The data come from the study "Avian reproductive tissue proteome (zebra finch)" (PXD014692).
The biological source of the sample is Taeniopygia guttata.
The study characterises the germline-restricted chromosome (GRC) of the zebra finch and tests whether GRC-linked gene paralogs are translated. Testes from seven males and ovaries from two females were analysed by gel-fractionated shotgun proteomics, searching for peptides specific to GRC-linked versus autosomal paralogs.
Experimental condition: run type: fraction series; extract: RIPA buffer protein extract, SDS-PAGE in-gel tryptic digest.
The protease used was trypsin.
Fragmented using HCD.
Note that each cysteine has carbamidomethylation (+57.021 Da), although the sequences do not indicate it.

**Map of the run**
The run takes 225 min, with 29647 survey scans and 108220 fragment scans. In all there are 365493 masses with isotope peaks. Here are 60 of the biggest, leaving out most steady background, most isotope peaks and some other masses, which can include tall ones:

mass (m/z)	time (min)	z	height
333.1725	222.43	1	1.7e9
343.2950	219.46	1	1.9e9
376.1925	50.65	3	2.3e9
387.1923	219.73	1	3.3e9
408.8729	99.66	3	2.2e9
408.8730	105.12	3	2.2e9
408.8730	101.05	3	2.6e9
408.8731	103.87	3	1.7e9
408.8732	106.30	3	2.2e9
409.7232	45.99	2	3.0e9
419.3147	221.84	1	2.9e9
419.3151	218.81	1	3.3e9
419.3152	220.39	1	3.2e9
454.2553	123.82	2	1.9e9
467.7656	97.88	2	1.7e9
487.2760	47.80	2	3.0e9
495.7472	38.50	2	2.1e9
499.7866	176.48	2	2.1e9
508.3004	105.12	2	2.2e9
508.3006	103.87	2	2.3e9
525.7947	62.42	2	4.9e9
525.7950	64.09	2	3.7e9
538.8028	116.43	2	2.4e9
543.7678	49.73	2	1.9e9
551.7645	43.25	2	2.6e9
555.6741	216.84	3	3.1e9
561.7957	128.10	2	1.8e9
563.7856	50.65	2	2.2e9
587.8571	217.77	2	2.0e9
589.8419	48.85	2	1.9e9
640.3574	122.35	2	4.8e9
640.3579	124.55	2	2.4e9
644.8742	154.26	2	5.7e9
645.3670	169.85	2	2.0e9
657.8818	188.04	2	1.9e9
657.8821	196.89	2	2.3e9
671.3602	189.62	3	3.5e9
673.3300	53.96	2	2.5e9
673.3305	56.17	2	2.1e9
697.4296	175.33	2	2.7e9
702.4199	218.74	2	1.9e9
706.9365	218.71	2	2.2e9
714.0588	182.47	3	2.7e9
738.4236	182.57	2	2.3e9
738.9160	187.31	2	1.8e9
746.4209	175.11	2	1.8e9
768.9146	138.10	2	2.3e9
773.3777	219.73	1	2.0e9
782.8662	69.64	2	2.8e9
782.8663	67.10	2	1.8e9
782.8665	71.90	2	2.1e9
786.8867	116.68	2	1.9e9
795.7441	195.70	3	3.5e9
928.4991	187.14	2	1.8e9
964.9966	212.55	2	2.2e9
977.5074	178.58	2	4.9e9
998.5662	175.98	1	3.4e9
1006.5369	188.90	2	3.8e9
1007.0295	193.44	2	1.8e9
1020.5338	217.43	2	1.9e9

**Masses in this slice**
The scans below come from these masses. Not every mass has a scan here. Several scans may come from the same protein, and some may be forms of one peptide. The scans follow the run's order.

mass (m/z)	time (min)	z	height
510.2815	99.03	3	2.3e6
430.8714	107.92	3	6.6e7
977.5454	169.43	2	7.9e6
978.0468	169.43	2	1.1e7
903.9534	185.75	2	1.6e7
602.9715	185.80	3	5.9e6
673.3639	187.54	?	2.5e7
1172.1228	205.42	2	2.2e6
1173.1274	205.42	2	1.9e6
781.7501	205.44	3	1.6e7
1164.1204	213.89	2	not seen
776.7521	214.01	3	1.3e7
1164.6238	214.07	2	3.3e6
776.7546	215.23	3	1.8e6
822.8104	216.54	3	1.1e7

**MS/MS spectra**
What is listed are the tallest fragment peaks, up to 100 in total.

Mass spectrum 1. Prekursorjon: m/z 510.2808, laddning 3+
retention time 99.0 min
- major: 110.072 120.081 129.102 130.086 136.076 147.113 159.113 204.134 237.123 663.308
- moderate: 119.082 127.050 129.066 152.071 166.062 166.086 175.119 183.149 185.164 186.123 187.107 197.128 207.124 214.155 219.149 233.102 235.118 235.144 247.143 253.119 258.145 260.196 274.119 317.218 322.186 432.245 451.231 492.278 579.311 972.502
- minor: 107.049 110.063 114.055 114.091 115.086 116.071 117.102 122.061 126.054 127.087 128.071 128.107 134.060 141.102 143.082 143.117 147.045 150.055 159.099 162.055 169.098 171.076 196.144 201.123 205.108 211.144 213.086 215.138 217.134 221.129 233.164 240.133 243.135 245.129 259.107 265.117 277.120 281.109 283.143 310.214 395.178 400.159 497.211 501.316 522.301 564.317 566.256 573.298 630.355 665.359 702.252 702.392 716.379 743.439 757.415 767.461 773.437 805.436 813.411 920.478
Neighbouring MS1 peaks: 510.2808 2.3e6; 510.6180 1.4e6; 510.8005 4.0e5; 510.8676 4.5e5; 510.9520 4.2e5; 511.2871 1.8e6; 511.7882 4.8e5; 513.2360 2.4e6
Rank 1: SVLEKPLVPDEFR (likely, 75%)
Fragment annotation: 120.081 -> imm(F), 159.113 -> a2, 169.098 -> b2-H2O, 175.119 -> y1, 187.107 -> b2, 310.214 -> internal PLV, 322.186 -> y2, 451.231 -> y3, 566.256 -> y4, 663.308 -> y5, 767.461 -> b7, 972.502 -> y8

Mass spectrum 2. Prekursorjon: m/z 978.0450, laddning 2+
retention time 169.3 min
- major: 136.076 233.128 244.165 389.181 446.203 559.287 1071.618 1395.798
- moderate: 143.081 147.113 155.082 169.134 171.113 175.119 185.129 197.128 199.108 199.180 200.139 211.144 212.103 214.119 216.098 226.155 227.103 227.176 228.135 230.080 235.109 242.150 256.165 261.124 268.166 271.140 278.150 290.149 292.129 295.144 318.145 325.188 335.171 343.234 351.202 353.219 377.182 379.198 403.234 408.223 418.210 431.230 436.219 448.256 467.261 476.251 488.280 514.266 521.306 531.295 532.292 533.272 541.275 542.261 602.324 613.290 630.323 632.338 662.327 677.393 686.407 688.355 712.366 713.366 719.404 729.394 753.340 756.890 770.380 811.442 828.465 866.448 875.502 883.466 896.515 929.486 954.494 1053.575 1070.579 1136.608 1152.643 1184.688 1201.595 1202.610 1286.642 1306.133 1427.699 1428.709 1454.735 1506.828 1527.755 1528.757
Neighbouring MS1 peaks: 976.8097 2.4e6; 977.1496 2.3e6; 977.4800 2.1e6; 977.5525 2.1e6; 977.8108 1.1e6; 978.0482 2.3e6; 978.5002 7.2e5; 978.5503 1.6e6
Rank 1: IGPYQPNIPVGVNYVVPK isolated at M+1 (confident, 99%)
Fragment annotation: 136.076 -> imm(Y), 147.113 -> y1, 171.113 -> b2, 226.155 -> y2-H2O, 244.165 -> y2, 256.165 -> internal VGV, 268.166 -> b3, 271.140 -> internal GVN, 318.145 -> internal GPY, 325.188 -> internal PNI, 343.234 -> y3, 353.219 -> internal PVGV, 377.182 -> internal VNY, 389.181 -> internal PYQ, 403.234 -> a4, 431.230 -> b4, 446.203 -> internal GPYQ, 467.261 -> internal PVGVN, 476.251 -> internal VNYV, 521.306 -> internal PNIPV, 531.295 -> a5, 541.275 -> b5-H2O, 542.261 -> b5-NH3, 559.287 -> b5, 630.323 -> internal PVGVNY, 713.366 -> internal PYQPNI, 719.404 -> y6, 770.380 -> b7, 866.448 -> b8-NH3, 875.502 -> y8, 883.466 -> b8, 1071.618 -> y10, 1136.608 -> b11, 1395.798 -> y13, 1506.828 -> y14-NH3

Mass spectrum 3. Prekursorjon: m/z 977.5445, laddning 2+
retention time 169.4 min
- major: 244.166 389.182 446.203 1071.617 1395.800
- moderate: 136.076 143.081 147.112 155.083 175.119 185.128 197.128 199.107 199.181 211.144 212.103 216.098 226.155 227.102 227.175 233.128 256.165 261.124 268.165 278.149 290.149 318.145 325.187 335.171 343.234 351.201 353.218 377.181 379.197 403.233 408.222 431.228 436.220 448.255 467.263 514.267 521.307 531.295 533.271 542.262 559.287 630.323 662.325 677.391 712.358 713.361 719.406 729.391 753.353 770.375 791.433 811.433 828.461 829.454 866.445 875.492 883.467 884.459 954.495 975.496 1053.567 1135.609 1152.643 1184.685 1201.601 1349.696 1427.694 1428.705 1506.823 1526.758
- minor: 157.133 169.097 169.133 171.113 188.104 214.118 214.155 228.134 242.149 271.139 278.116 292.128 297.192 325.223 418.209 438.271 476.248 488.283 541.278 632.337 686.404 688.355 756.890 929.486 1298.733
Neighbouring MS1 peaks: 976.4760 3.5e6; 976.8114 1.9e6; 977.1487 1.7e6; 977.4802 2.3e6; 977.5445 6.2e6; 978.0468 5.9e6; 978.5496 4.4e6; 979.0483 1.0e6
Rank 1: IGPYQPNIPVGVNYVVPK (confident, 99%)
Fragment annotation: 136.076 -> imm(Y), 147.112 -> y1, 171.113 -> b2, 226.155 -> y2-H2O, 244.166 -> y2, 256.165 -> internal VGV, 268.165 -> b3, 271.139 -> internal GVN, 318.145 -> internal GPY, 325.187 -> internal PNI, 325.223 -> y3-H2O, 343.234 -> y3, 353.218 -> internal PVGV, 377.181 -> internal VNY, 389.182 -> internal PYQ, 403.233 -> a4, 431.228 -> b4, 446.203 -> internal GPYQ, 467.263 -> internal PVGVN, 476.248 -> internal VNYV, 521.307 -> internal PNIPV, 531.295 -> a5, 541.278 -> b5-H2O, 542.262 -> b5-NH3, 559.287 -> b5, 630.323 -> internal PVGVNY, 713.361 -> internal PYQPNI, 719.406 -> y6, 753.353 -> b7-NH3, 770.375 -> b7, 866.445 -> b8-NH3, 875.492 -> y8, 883.467 -> b8, 1071.617 -> y10, 1184.685 -> y11, 1298.733 -> y12, 1349.696 -> b13, 1395.800 -> y13, 1506.823 -> y14-NH3

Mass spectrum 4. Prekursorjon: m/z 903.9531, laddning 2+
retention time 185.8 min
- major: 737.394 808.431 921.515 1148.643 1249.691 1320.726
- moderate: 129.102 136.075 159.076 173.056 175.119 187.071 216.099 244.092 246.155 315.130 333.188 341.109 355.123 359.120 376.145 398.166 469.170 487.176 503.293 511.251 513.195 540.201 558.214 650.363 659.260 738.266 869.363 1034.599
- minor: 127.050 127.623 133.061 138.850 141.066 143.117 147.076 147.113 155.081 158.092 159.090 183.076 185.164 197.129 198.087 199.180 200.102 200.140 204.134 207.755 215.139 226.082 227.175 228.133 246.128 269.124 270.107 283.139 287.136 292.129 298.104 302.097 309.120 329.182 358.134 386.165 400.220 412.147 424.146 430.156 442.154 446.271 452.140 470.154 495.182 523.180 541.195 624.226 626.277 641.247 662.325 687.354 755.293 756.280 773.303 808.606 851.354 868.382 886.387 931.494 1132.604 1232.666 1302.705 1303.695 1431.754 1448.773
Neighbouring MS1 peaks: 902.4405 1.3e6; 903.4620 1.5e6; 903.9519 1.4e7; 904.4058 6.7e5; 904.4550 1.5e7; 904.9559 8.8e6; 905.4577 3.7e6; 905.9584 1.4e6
Rank 1: GDADQATNILASFGLSAR (confident, 99%)
Fragment annotation: 141.066 -> internal AS-H2O, 158.092 -> y1-NH3, 159.076 -> internal AS, 173.056 -> b2, 175.119 -> y1, 187.071 -> internal DA, 199.180 -> internal IL-CO, 200.102 -> internal QA, 200.140 -> internal NI-CO, 216.099 -> a3, 226.082 -> b3-H2O, 227.175 -> internal IL, 228.133 -> internal NI, 244.092 -> b3, 246.155 -> y2, 269.124 -> internal ATN-H2O, 287.136 -> internal ATN, 292.129 -> internal SFG, 302.097 -> internal DAD, 315.130 -> internal ADQ, 329.182 -> internal TNI, 333.188 -> y3, 341.109 -> b4-H2O, 359.120 -> b4, 386.165 -> internal ADQA, 400.220 -> internal ATNI, 430.156 -> internal DADQ, 446.271 -> y4, 469.170 -> b5-H2O, 470.154 -> b5-NH3, 487.176 -> b5, 503.293 -> y5, 540.201 -> b6-H2O, 558.214 -> b6, 641.247 -> b7-H2O, 650.363 -> y6, 659.260 -> b7, 737.394 -> y7, 755.293 -> b8-H2O, 756.280 -> b8-NH3, 773.303 -> b8, 808.431 -> y8, 868.382 -> b9-H2O, 869.363 -> b9-NH3, 886.387 -> b9, 921.515 -> y9, 1034.599 -> y10, 1148.643 -> y11, 1232.666 -> y12-NH3, 1249.691 -> y12, 1302.705 -> y13-H2O, 1303.695 -> y13-NH3, 1320.726 -> y13, 1431.754 -> y14-NH3, 1448.773 -> y14

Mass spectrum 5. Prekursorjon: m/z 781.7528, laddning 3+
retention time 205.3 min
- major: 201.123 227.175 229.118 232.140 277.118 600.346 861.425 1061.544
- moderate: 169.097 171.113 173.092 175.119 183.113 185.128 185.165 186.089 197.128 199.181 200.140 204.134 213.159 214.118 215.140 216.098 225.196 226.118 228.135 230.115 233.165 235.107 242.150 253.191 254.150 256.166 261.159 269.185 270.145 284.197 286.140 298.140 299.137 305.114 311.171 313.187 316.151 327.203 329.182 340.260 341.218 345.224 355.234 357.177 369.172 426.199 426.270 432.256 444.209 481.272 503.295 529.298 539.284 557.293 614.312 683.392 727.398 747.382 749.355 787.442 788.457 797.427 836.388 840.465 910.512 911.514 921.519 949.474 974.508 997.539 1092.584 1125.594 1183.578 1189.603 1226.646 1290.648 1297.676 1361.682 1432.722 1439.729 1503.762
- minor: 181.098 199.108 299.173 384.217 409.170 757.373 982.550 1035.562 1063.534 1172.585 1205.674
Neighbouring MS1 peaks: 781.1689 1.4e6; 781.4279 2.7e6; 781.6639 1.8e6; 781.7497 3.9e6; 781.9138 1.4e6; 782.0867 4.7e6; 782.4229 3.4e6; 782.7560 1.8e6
Rank 1: DLSAGIGLLAAATQSLNM[Oxidation]PASLGR (confident, 99%)
Fragment annotation: 169.097 -> internal PA, 171.113 -> internal GI, 173.092 -> internal AT, 175.119 -> y1, 185.128 -> internal LA, 199.181 -> internal LL-CO, 200.140 -> internal LN-CO, 201.123 -> a2, 214.118 -> internal AAA, 216.098 -> internal QS, 227.175 -> internal LL, 228.135 -> internal LN, 229.118 -> b2, 230.115 -> internal TQ, 232.140 -> y2, 242.150 -> internal AGI, 256.166 -> internal LAA, 284.197 -> internal IGL, 298.140 -> b3-H2O, 299.173 -> internal AGIG, 311.171 -> internal QSL-H2O, 316.151 -> b3, 327.203 -> internal LAAA, 329.182 -> internal QSL, 341.218 -> internal GIGL, 345.224 -> y3, 355.234 -> internal GLLA, 426.199 -> b5-H2O, 432.256 -> y4, 444.209 -> b5, 503.295 -> y5, 529.298 -> a6, 539.284 -> b6-H2O, 557.293 -> b6, 600.346 -> y6, 614.312 -> b7, 727.398 -> b8, 747.382 -> y7, 797.427 -> y8-CH4SO, 861.425 -> y8, 910.512 -> y9-CH4SO, 911.514 -> b10, 974.508 -> y9, 982.550 -> b11, 997.539 -> y10-CH4SO, 1061.544 -> y10, 1125.594 -> y11-CH4SO, 1189.603 -> y11, 1226.646 -> y12-CH4SO, 1290.648 -> y12, 1361.682 -> y13, 1432.722 -> y14, 1503.762 -> y15

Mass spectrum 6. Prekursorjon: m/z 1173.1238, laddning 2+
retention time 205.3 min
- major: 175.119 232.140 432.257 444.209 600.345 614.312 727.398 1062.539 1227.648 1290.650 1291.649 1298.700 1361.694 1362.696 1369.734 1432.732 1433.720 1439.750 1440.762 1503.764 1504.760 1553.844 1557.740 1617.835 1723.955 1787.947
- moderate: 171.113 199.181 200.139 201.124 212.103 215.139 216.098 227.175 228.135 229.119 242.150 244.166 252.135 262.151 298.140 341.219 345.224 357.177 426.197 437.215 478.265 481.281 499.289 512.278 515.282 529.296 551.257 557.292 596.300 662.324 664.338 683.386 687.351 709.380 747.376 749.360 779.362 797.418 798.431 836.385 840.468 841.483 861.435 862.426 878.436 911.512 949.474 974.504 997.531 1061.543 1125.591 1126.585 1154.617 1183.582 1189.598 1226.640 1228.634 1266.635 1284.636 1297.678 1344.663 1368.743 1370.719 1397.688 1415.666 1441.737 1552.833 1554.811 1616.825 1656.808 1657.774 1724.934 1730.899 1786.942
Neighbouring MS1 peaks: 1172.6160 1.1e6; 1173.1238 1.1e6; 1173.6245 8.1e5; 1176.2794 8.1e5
Rank 1: DLSAGIGLLAAATQSLNM[Oxidation]PASLGR isolated at M+2 (confident, 99%)
Fragment annotation: 175.119 -> y1, 201.124 -> a2, 216.098 -> internal SAG, 228.135 -> internal GIG, 229.119 -> b2, 232.140 -> y2, 242.150 -> internal AGI, 298.140 -> b3-H2O, 341.219 -> internal GIGL, 345.224 -> y3, 426.197 -> b5-H2O, 432.257 -> y4, 444.209 -> b5, 529.296 -> a6, 557.292 -> b6, 596.300 -> b7-H2O, 600.345 -> y6, 614.312 -> b7, 683.386 -> y7-CH4SO, 709.380 -> b8-H2O, 727.398 -> b8, 747.376 -> y7, 840.468 -> b9, 861.435 -> y8, 911.512 -> b10, 974.504 -> y9, 1061.543 -> y10, 1062.539 -> y10 13C, 1189.598 -> y11, 1290.650 -> y12, 1291.649 -> y12 13C, 1297.678 -> y13-CH4SO, 1344.663 -> y13-NH3, 1361.694 -> y13, 1362.696 -> y13 13C, 1369.734 -> b15, 1432.732 -> y14, 1503.764 -> y15, 1504.760 -> y15 13C, 1616.825 -> y16, 1617.835 -> y16 13C, 1786.942 -> y18, 1787.947 -> y18 13C

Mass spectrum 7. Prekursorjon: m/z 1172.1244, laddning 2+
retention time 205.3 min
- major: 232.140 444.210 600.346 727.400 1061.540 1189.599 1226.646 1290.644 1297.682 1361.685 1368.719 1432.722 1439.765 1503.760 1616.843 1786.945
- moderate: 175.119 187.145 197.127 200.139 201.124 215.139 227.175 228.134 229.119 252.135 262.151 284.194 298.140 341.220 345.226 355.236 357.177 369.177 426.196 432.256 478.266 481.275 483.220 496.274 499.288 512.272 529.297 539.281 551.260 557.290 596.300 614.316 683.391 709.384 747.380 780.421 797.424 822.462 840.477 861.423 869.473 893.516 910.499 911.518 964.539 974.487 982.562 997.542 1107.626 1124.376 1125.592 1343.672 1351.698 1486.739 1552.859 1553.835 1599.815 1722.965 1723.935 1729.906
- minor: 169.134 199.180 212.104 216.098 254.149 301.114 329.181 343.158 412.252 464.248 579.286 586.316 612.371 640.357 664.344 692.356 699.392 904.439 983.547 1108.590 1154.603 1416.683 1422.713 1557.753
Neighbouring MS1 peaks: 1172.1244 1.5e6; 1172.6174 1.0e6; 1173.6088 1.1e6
The same neutral mass as scan 5, at another charge and at about the same time. The peaks in common include that scan's y7, y8, y10, y11, y12, y13, y14 and y15.
Rank 1: DLSAGIGLLAAATQSLNM[Oxidation]PASLGR (confident, 99%)
Fragment annotation: 175.119 -> y1, 199.180 -> internal LL-CO, 200.139 -> internal LN-CO, 201.124 -> a2, 216.098 -> internal QS, 227.175 -> internal LL, 228.134 -> internal LN, 229.119 -> b2, 232.140 -> y2, 284.194 -> internal IGL, 298.140 -> b3-H2O, 329.181 -> internal QSL, 341.220 -> internal GIGL, 345.226 -> y3, 355.236 -> internal GLLA, 369.177 -> b4-H2O, 426.196 -> b5-H2O, 432.256 -> y4, 444.210 -> b5, 529.297 -> a6, 539.281 -> b6-H2O, 557.290 -> b6, 586.316 -> a7, 596.300 -> b7-H2O, 600.346 -> y6, 614.316 -> b7, 709.384 -> b8-H2O, 727.400 -> b8, 747.380 -> y7, 797.424 -> y8-CH4SO, 822.462 -> b9-H2O, 840.477 -> b9, 861.423 -> y8, 893.516 -> b10-H2O, 911.518 -> b10, 964.539 -> b11-H2O, 982.562 -> b11, 997.542 -> y10-CH4SO, 1061.540 -> y10, 1189.599 -> y11, 1226.646 -> y12-CH4SO, 1290.644 -> y12, 1297.682 -> y13-CH4SO, 1343.672 -> y13-H2O, 1361.685 -> y13, 1368.719 -> y14-CH4SO, 1432.722 -> y14, 1439.765 -> y15-CH4SO, 1486.739 -> y15-NH3, 1503.760 -> y15, 1599.815 -> y16-NH3, 1616.843 -> y16, 1786.945 -> y18

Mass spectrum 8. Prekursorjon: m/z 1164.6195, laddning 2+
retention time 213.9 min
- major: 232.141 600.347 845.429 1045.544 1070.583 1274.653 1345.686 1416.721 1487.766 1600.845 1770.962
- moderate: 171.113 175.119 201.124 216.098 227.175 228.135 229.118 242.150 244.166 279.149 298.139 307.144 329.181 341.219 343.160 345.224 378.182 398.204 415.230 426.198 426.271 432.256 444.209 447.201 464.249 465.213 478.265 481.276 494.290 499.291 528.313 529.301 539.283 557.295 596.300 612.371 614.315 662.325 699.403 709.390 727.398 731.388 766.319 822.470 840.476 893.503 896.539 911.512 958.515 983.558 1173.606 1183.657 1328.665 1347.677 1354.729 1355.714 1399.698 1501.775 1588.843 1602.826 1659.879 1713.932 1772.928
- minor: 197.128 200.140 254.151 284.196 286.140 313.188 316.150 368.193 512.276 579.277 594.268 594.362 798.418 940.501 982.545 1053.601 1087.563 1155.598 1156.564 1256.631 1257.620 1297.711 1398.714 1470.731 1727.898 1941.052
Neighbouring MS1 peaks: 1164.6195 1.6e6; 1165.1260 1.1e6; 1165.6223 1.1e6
Rank 1: DLSAGIGLLAAATQSLNMPASLGR isolated at M+1 (confident, 99%)
Fragment annotation: 171.113 -> internal GI, 175.119 -> y1, 200.140 -> internal LN-CO, 201.124 -> a2, 216.098 -> internal QS, 227.175 -> internal LL, 228.135 -> internal LN, 229.118 -> b2, 232.141 -> y2, 242.150 -> internal AGI, 284.196 -> internal IGL, 298.139 -> b3-H2O, 316.150 -> b3, 329.181 -> internal QSL, 341.219 -> internal GIGL, 345.224 -> y3, 415.230 -> y4-NH3, 426.198 -> b5-H2O, 432.256 -> y4, 444.209 -> b5, 529.301 -> a6, 539.283 -> b6-H2O, 557.295 -> b6, 596.300 -> b7-H2O, 600.347 -> y6, 614.315 -> b7, 699.403 -> a8, 709.390 -> b8-H2O, 727.398 -> b8, 731.388 -> y7, 822.470 -> b9-H2O, 840.476 -> b9, 845.429 -> y8, 893.503 -> b10-H2O, 911.512 -> b10, 940.501 -> y9-H2O, 958.515 -> y9, 1045.544 -> y10, 1053.601 -> b12, 1173.606 -> y11, 1256.631 -> y12-H2O, 1257.620 -> y12-NH3, 1274.653 -> y12, 1328.665 -> y13-NH3, 1345.686 -> y13, 1398.714 -> y14-H2O, 1399.698 -> y14-NH3, 1416.721 -> y14, 1470.731 -> y15-NH3, 1487.766 -> y15, 1600.845 -> y16, 1713.932 -> y17, 1727.898 -> b18, 1770.962 -> y18, 1941.052 -> y20

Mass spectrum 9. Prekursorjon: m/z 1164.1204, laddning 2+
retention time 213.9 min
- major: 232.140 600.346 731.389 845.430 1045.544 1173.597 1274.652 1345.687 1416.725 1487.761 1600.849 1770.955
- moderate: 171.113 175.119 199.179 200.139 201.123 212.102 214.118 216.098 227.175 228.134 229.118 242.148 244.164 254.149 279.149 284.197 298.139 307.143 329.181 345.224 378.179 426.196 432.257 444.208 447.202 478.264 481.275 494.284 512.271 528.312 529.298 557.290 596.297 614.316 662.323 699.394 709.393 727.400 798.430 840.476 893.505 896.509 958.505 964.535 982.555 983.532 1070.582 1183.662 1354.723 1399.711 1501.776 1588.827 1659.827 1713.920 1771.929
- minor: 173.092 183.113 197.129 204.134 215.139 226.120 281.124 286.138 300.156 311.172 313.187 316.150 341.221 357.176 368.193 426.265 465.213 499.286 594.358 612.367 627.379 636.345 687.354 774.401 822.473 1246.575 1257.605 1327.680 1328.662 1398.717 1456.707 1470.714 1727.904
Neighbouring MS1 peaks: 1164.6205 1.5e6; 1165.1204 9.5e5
Relative to scan 7, this peptide measures about 16.01 Da lighter. The peaks in common include that scan's b8, b9, b11, y1, y2, y3, y4 and y6. Shifted by that mass: scan 7's y7 to 731.389, y8 to 845.430, y10 to 1045.544, y11 to 1173.597, y12 to 1274.652.
Rank 1: DLSAGIGLLAAATQSLNMPASLGR (confident, 99%)
Fragment annotation: 171.113 -> internal GI, 173.092 -> internal AT, 175.119 -> y1, 199.179 -> internal LL-CO, 200.139 -> internal LN-CO, 201.123 -> a2, 214.118 -> internal AAA, 216.098 -> internal QS, 227.175 -> internal LL, 228.134 -> internal LN, 229.118 -> b2, 232.140 -> y2, 242.148 -> internal AGI, 284.197 -> internal IGL, 298.139 -> b3-H2O, 311.172 -> internal QSL-H2O, 316.150 -> b3, 329.181 -> internal QSL, 341.221 -> internal GIGL, 345.224 -> y3, 426.196 -> b5-H2O, 432.257 -> y4, 444.208 -> b5, 529.298 -> a6, 557.290 -> b6, 600.346 -> y6, 614.316 -> b7, 709.393 -> b8-H2O, 727.400 -> b8, 731.389 -> y7, 822.473 -> b9-H2O, 840.476 -> b9, 845.430 -> y8, 893.505 -> b10-H2O, 958.505 -> y9, 982.555 -> b11, 1045.544 -> y10, 1173.597 -> y11, 1274.652 -> y12, 1327.680 -> y13-H2O, 1328.662 -> y13-NH3, 1345.687 -> y13, 1398.717 -> y14-H2O, 1399.711 -> y14-NH3, 1416.725 -> y14, 1487.761 -> y15, 1600.849 -> y16, 1713.920 -> y17, 1727.904 -> b18, 1770.955 -> y18

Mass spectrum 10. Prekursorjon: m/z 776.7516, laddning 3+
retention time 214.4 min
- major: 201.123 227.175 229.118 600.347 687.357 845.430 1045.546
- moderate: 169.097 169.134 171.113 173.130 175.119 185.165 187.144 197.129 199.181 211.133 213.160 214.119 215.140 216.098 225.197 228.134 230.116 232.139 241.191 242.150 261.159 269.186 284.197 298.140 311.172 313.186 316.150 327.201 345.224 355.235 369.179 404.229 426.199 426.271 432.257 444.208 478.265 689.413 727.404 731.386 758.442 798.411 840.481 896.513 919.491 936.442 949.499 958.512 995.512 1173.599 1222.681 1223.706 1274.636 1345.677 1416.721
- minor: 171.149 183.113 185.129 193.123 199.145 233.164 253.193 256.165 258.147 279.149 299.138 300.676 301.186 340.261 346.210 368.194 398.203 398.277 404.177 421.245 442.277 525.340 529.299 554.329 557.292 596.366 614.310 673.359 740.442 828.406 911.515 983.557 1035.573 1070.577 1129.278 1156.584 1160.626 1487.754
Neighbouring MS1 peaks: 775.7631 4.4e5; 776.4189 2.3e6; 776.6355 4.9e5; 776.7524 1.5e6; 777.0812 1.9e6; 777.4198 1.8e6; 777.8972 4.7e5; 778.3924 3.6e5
Rank 1: DLSAGIGLLAAATQSLNMPASLGR isolated at M+1 (confident, 99%)
Fragment annotation: 169.097 -> internal PA, 171.113 -> internal GI, 175.119 -> y1, 185.129 -> internal LA, 199.181 -> internal LL-CO, 201.123 -> a2, 214.119 -> internal AAA, 216.098 -> internal QS, 227.175 -> internal LL, 228.134 -> internal LN, 229.118 -> b2, 232.139 -> y2, 242.150 -> internal AGI, 256.165 -> internal LAA, 258.147 -> internal SLG, 284.197 -> internal IGL, 298.140 -> b3-H2O, 300.676 -> y6++, 316.150 -> b3, 327.201 -> internal LAAA, 345.224 -> y3, 355.235 -> internal GLLA, 369.179 -> b4-H2O, 426.199 -> b5-H2O, 432.257 -> y4, 444.208 -> b5, 529.299 -> a6, 557.292 -> b6, 600.347 -> y6, 614.310 -> b7, 727.404 -> b8, 731.386 -> y7, 828.406 -> y8-NH3, 840.481 -> b9, 845.430 -> y8, 911.515 -> b10, 958.512 -> y9, 1035.573 -> b12-H2O, 1045.546 -> y10, 1156.584 -> y11-NH3, 1173.599 -> y11, 1274.636 -> y12, 1345.677 -> y13, 1416.721 -> y14, 1487.754 -> y15

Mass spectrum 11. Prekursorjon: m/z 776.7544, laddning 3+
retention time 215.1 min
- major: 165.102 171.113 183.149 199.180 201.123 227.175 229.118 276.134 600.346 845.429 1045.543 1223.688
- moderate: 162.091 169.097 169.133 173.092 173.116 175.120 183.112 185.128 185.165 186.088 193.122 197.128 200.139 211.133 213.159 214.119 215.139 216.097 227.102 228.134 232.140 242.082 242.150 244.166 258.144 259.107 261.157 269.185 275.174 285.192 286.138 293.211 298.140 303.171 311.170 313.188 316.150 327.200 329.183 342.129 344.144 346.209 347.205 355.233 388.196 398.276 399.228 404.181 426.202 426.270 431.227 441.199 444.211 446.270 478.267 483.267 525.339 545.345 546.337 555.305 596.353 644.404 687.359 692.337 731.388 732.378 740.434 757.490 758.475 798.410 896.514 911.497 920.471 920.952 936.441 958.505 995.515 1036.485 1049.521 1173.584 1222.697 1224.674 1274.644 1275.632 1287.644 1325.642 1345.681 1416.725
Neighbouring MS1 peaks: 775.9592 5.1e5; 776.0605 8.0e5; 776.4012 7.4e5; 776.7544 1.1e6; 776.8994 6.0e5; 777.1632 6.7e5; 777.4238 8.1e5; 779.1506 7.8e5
Rank 1: DLSAGIGLLAAATQSLNMPASLGR isolated at M+1 (confident, 99%)
Fragment annotation: 173.116 -> y3++, 175.120 -> y1, 201.123 -> a2, 214.119 -> internal AAA, 216.097 -> internal SAG, 228.134 -> internal GIG, 229.118 -> b2, 232.140 -> y2, 242.150 -> internal AGI, 258.144 -> internal SLG, 298.140 -> b3-H2O, 311.170 -> internal QSL-H2O, 316.150 -> b3, 327.200 -> internal LAAA, 329.183 -> internal QSL, 355.233 -> internal GLLA, 426.202 -> b5-H2O, 444.211 -> b5, 600.346 -> y6, 731.388 -> y7, 845.429 -> y8, 958.505 -> y9, 1045.543 -> y10, 1274.644 -> y12, 1345.681 -> y13, 1416.725 -> y14

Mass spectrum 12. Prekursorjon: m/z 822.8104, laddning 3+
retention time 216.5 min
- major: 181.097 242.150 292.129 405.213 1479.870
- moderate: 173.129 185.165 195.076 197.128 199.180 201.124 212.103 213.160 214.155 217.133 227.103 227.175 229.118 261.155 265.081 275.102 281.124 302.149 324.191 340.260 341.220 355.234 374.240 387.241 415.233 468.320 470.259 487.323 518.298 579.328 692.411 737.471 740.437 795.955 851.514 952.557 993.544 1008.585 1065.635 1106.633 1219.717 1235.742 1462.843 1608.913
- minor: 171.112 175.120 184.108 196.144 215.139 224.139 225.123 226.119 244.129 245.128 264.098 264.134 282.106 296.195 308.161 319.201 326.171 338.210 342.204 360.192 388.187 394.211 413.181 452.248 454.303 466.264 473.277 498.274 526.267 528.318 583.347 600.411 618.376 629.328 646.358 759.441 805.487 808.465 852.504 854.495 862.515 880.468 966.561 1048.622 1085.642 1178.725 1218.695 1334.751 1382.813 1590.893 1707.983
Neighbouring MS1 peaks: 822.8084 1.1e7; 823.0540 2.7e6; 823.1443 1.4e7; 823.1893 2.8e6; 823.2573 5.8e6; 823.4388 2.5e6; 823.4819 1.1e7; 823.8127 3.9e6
Rank 1: YQLLQLVEPFGIITNHLILNK (confident, 99%)
Fragment annotation: 171.112 -> internal GI, 185.165 -> internal LV-CO, 197.128 -> internal IT-H2O, 199.180 -> internal LL-CO, 201.124 -> internal VE-CO, 213.160 -> internal LV, 214.155 -> internal QL-CO, 215.139 -> internal IT, 217.133 -> internal PF-CO, 227.103 -> internal EP, 227.175 -> internal LL, 229.118 -> internal VE, 242.150 -> internal QL, 244.129 -> y2-NH3, 245.128 -> internal PF, 261.155 -> y2, 264.134 -> a2, 275.102 -> b2-NH3, 292.129 -> b2, 302.149 -> internal PFG, 308.161 -> internal VEP-H2O, 324.191 -> internal LVE-H2O, 326.171 -> internal VEP, 340.260 -> internal LIL, 341.220 -> internal QLV, 342.204 -> internal LVE, 355.234 -> internal QLL, 374.240 -> y3, 388.187 -> b3-NH3, 405.213 -> b3, 415.233 -> internal PFGI, 454.303 -> internal LQLV, 468.320 -> internal LLQL, 470.259 -> internal QLVE, 487.323 -> y4, 518.298 -> b4, 528.318 -> internal PFGII, 600.411 -> y5, 618.376 -> y11++, 629.328 -> b5-NH3, 646.358 -> b5, 737.471 -> y6, 740.437 -> y13++, 759.441 -> b6, 795.955 -> y14-H2O++, 851.514 -> y7, 854.495 -> y15++, 952.557 -> y8, 1048.622 -> y9-NH3, 1065.635 -> y9, 1178.725 -> y10, 1235.742 -> y11, 1382.813 -> y12, 1462.843 -> y13-NH3, 1479.870 -> y13, 1590.893 -> y14-H2O, 1608.913 -> y14, 1707.983 -> y15

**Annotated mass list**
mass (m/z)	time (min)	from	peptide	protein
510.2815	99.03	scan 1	SVLEKPLVPDEFR (uncertain)	MATR3, if the peptide is right
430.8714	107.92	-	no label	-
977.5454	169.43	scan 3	IGPYQPNIPVGVNYVVPK	MATR3
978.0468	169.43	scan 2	IGPYQPNIPVGVNYVVPK isolated at M+1	MATR3
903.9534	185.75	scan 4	GDADQATNILASFGLSAR	MATR3
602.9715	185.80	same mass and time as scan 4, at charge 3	GDADQATNILASFGLSAR	MATR3
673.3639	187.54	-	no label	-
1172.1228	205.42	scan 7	DLSAGIGLLAAATQSLNM[Oxidation]PASLGR	MATR3
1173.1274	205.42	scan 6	DLSAGIGLLAAATQSLNM[Oxidation]PASLGR isolated at M+2	MATR3
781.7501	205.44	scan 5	DLSAGIGLLAAATQSLNM[Oxidation]PASLGR	MATR3
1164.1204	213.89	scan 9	DLSAGIGLLAAATQSLNMPASLGR	MATR3
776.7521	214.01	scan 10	DLSAGIGLLAAATQSLNMPASLGR isolated at M+1	MATR3
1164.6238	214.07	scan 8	DLSAGIGLLAAATQSLNMPASLGR isolated at M+1	MATR3
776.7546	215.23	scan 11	DLSAGIGLLAAATQSLNMPASLGR isolated at M+1	MATR3
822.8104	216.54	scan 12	YQLLQLVEPFGIITNHLILNK	MATR3

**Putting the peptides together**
- Scans 2, 3, 4, 5, 6, 7, 8, 9, 10, 11 and 12: 4 peptides of Matrin-3 (MATR3, A0A674H7W2). These scans cover residues 20-43, 102-119, 420-440 and 854-871 of its 987 residues. Scan 1 may belong here too.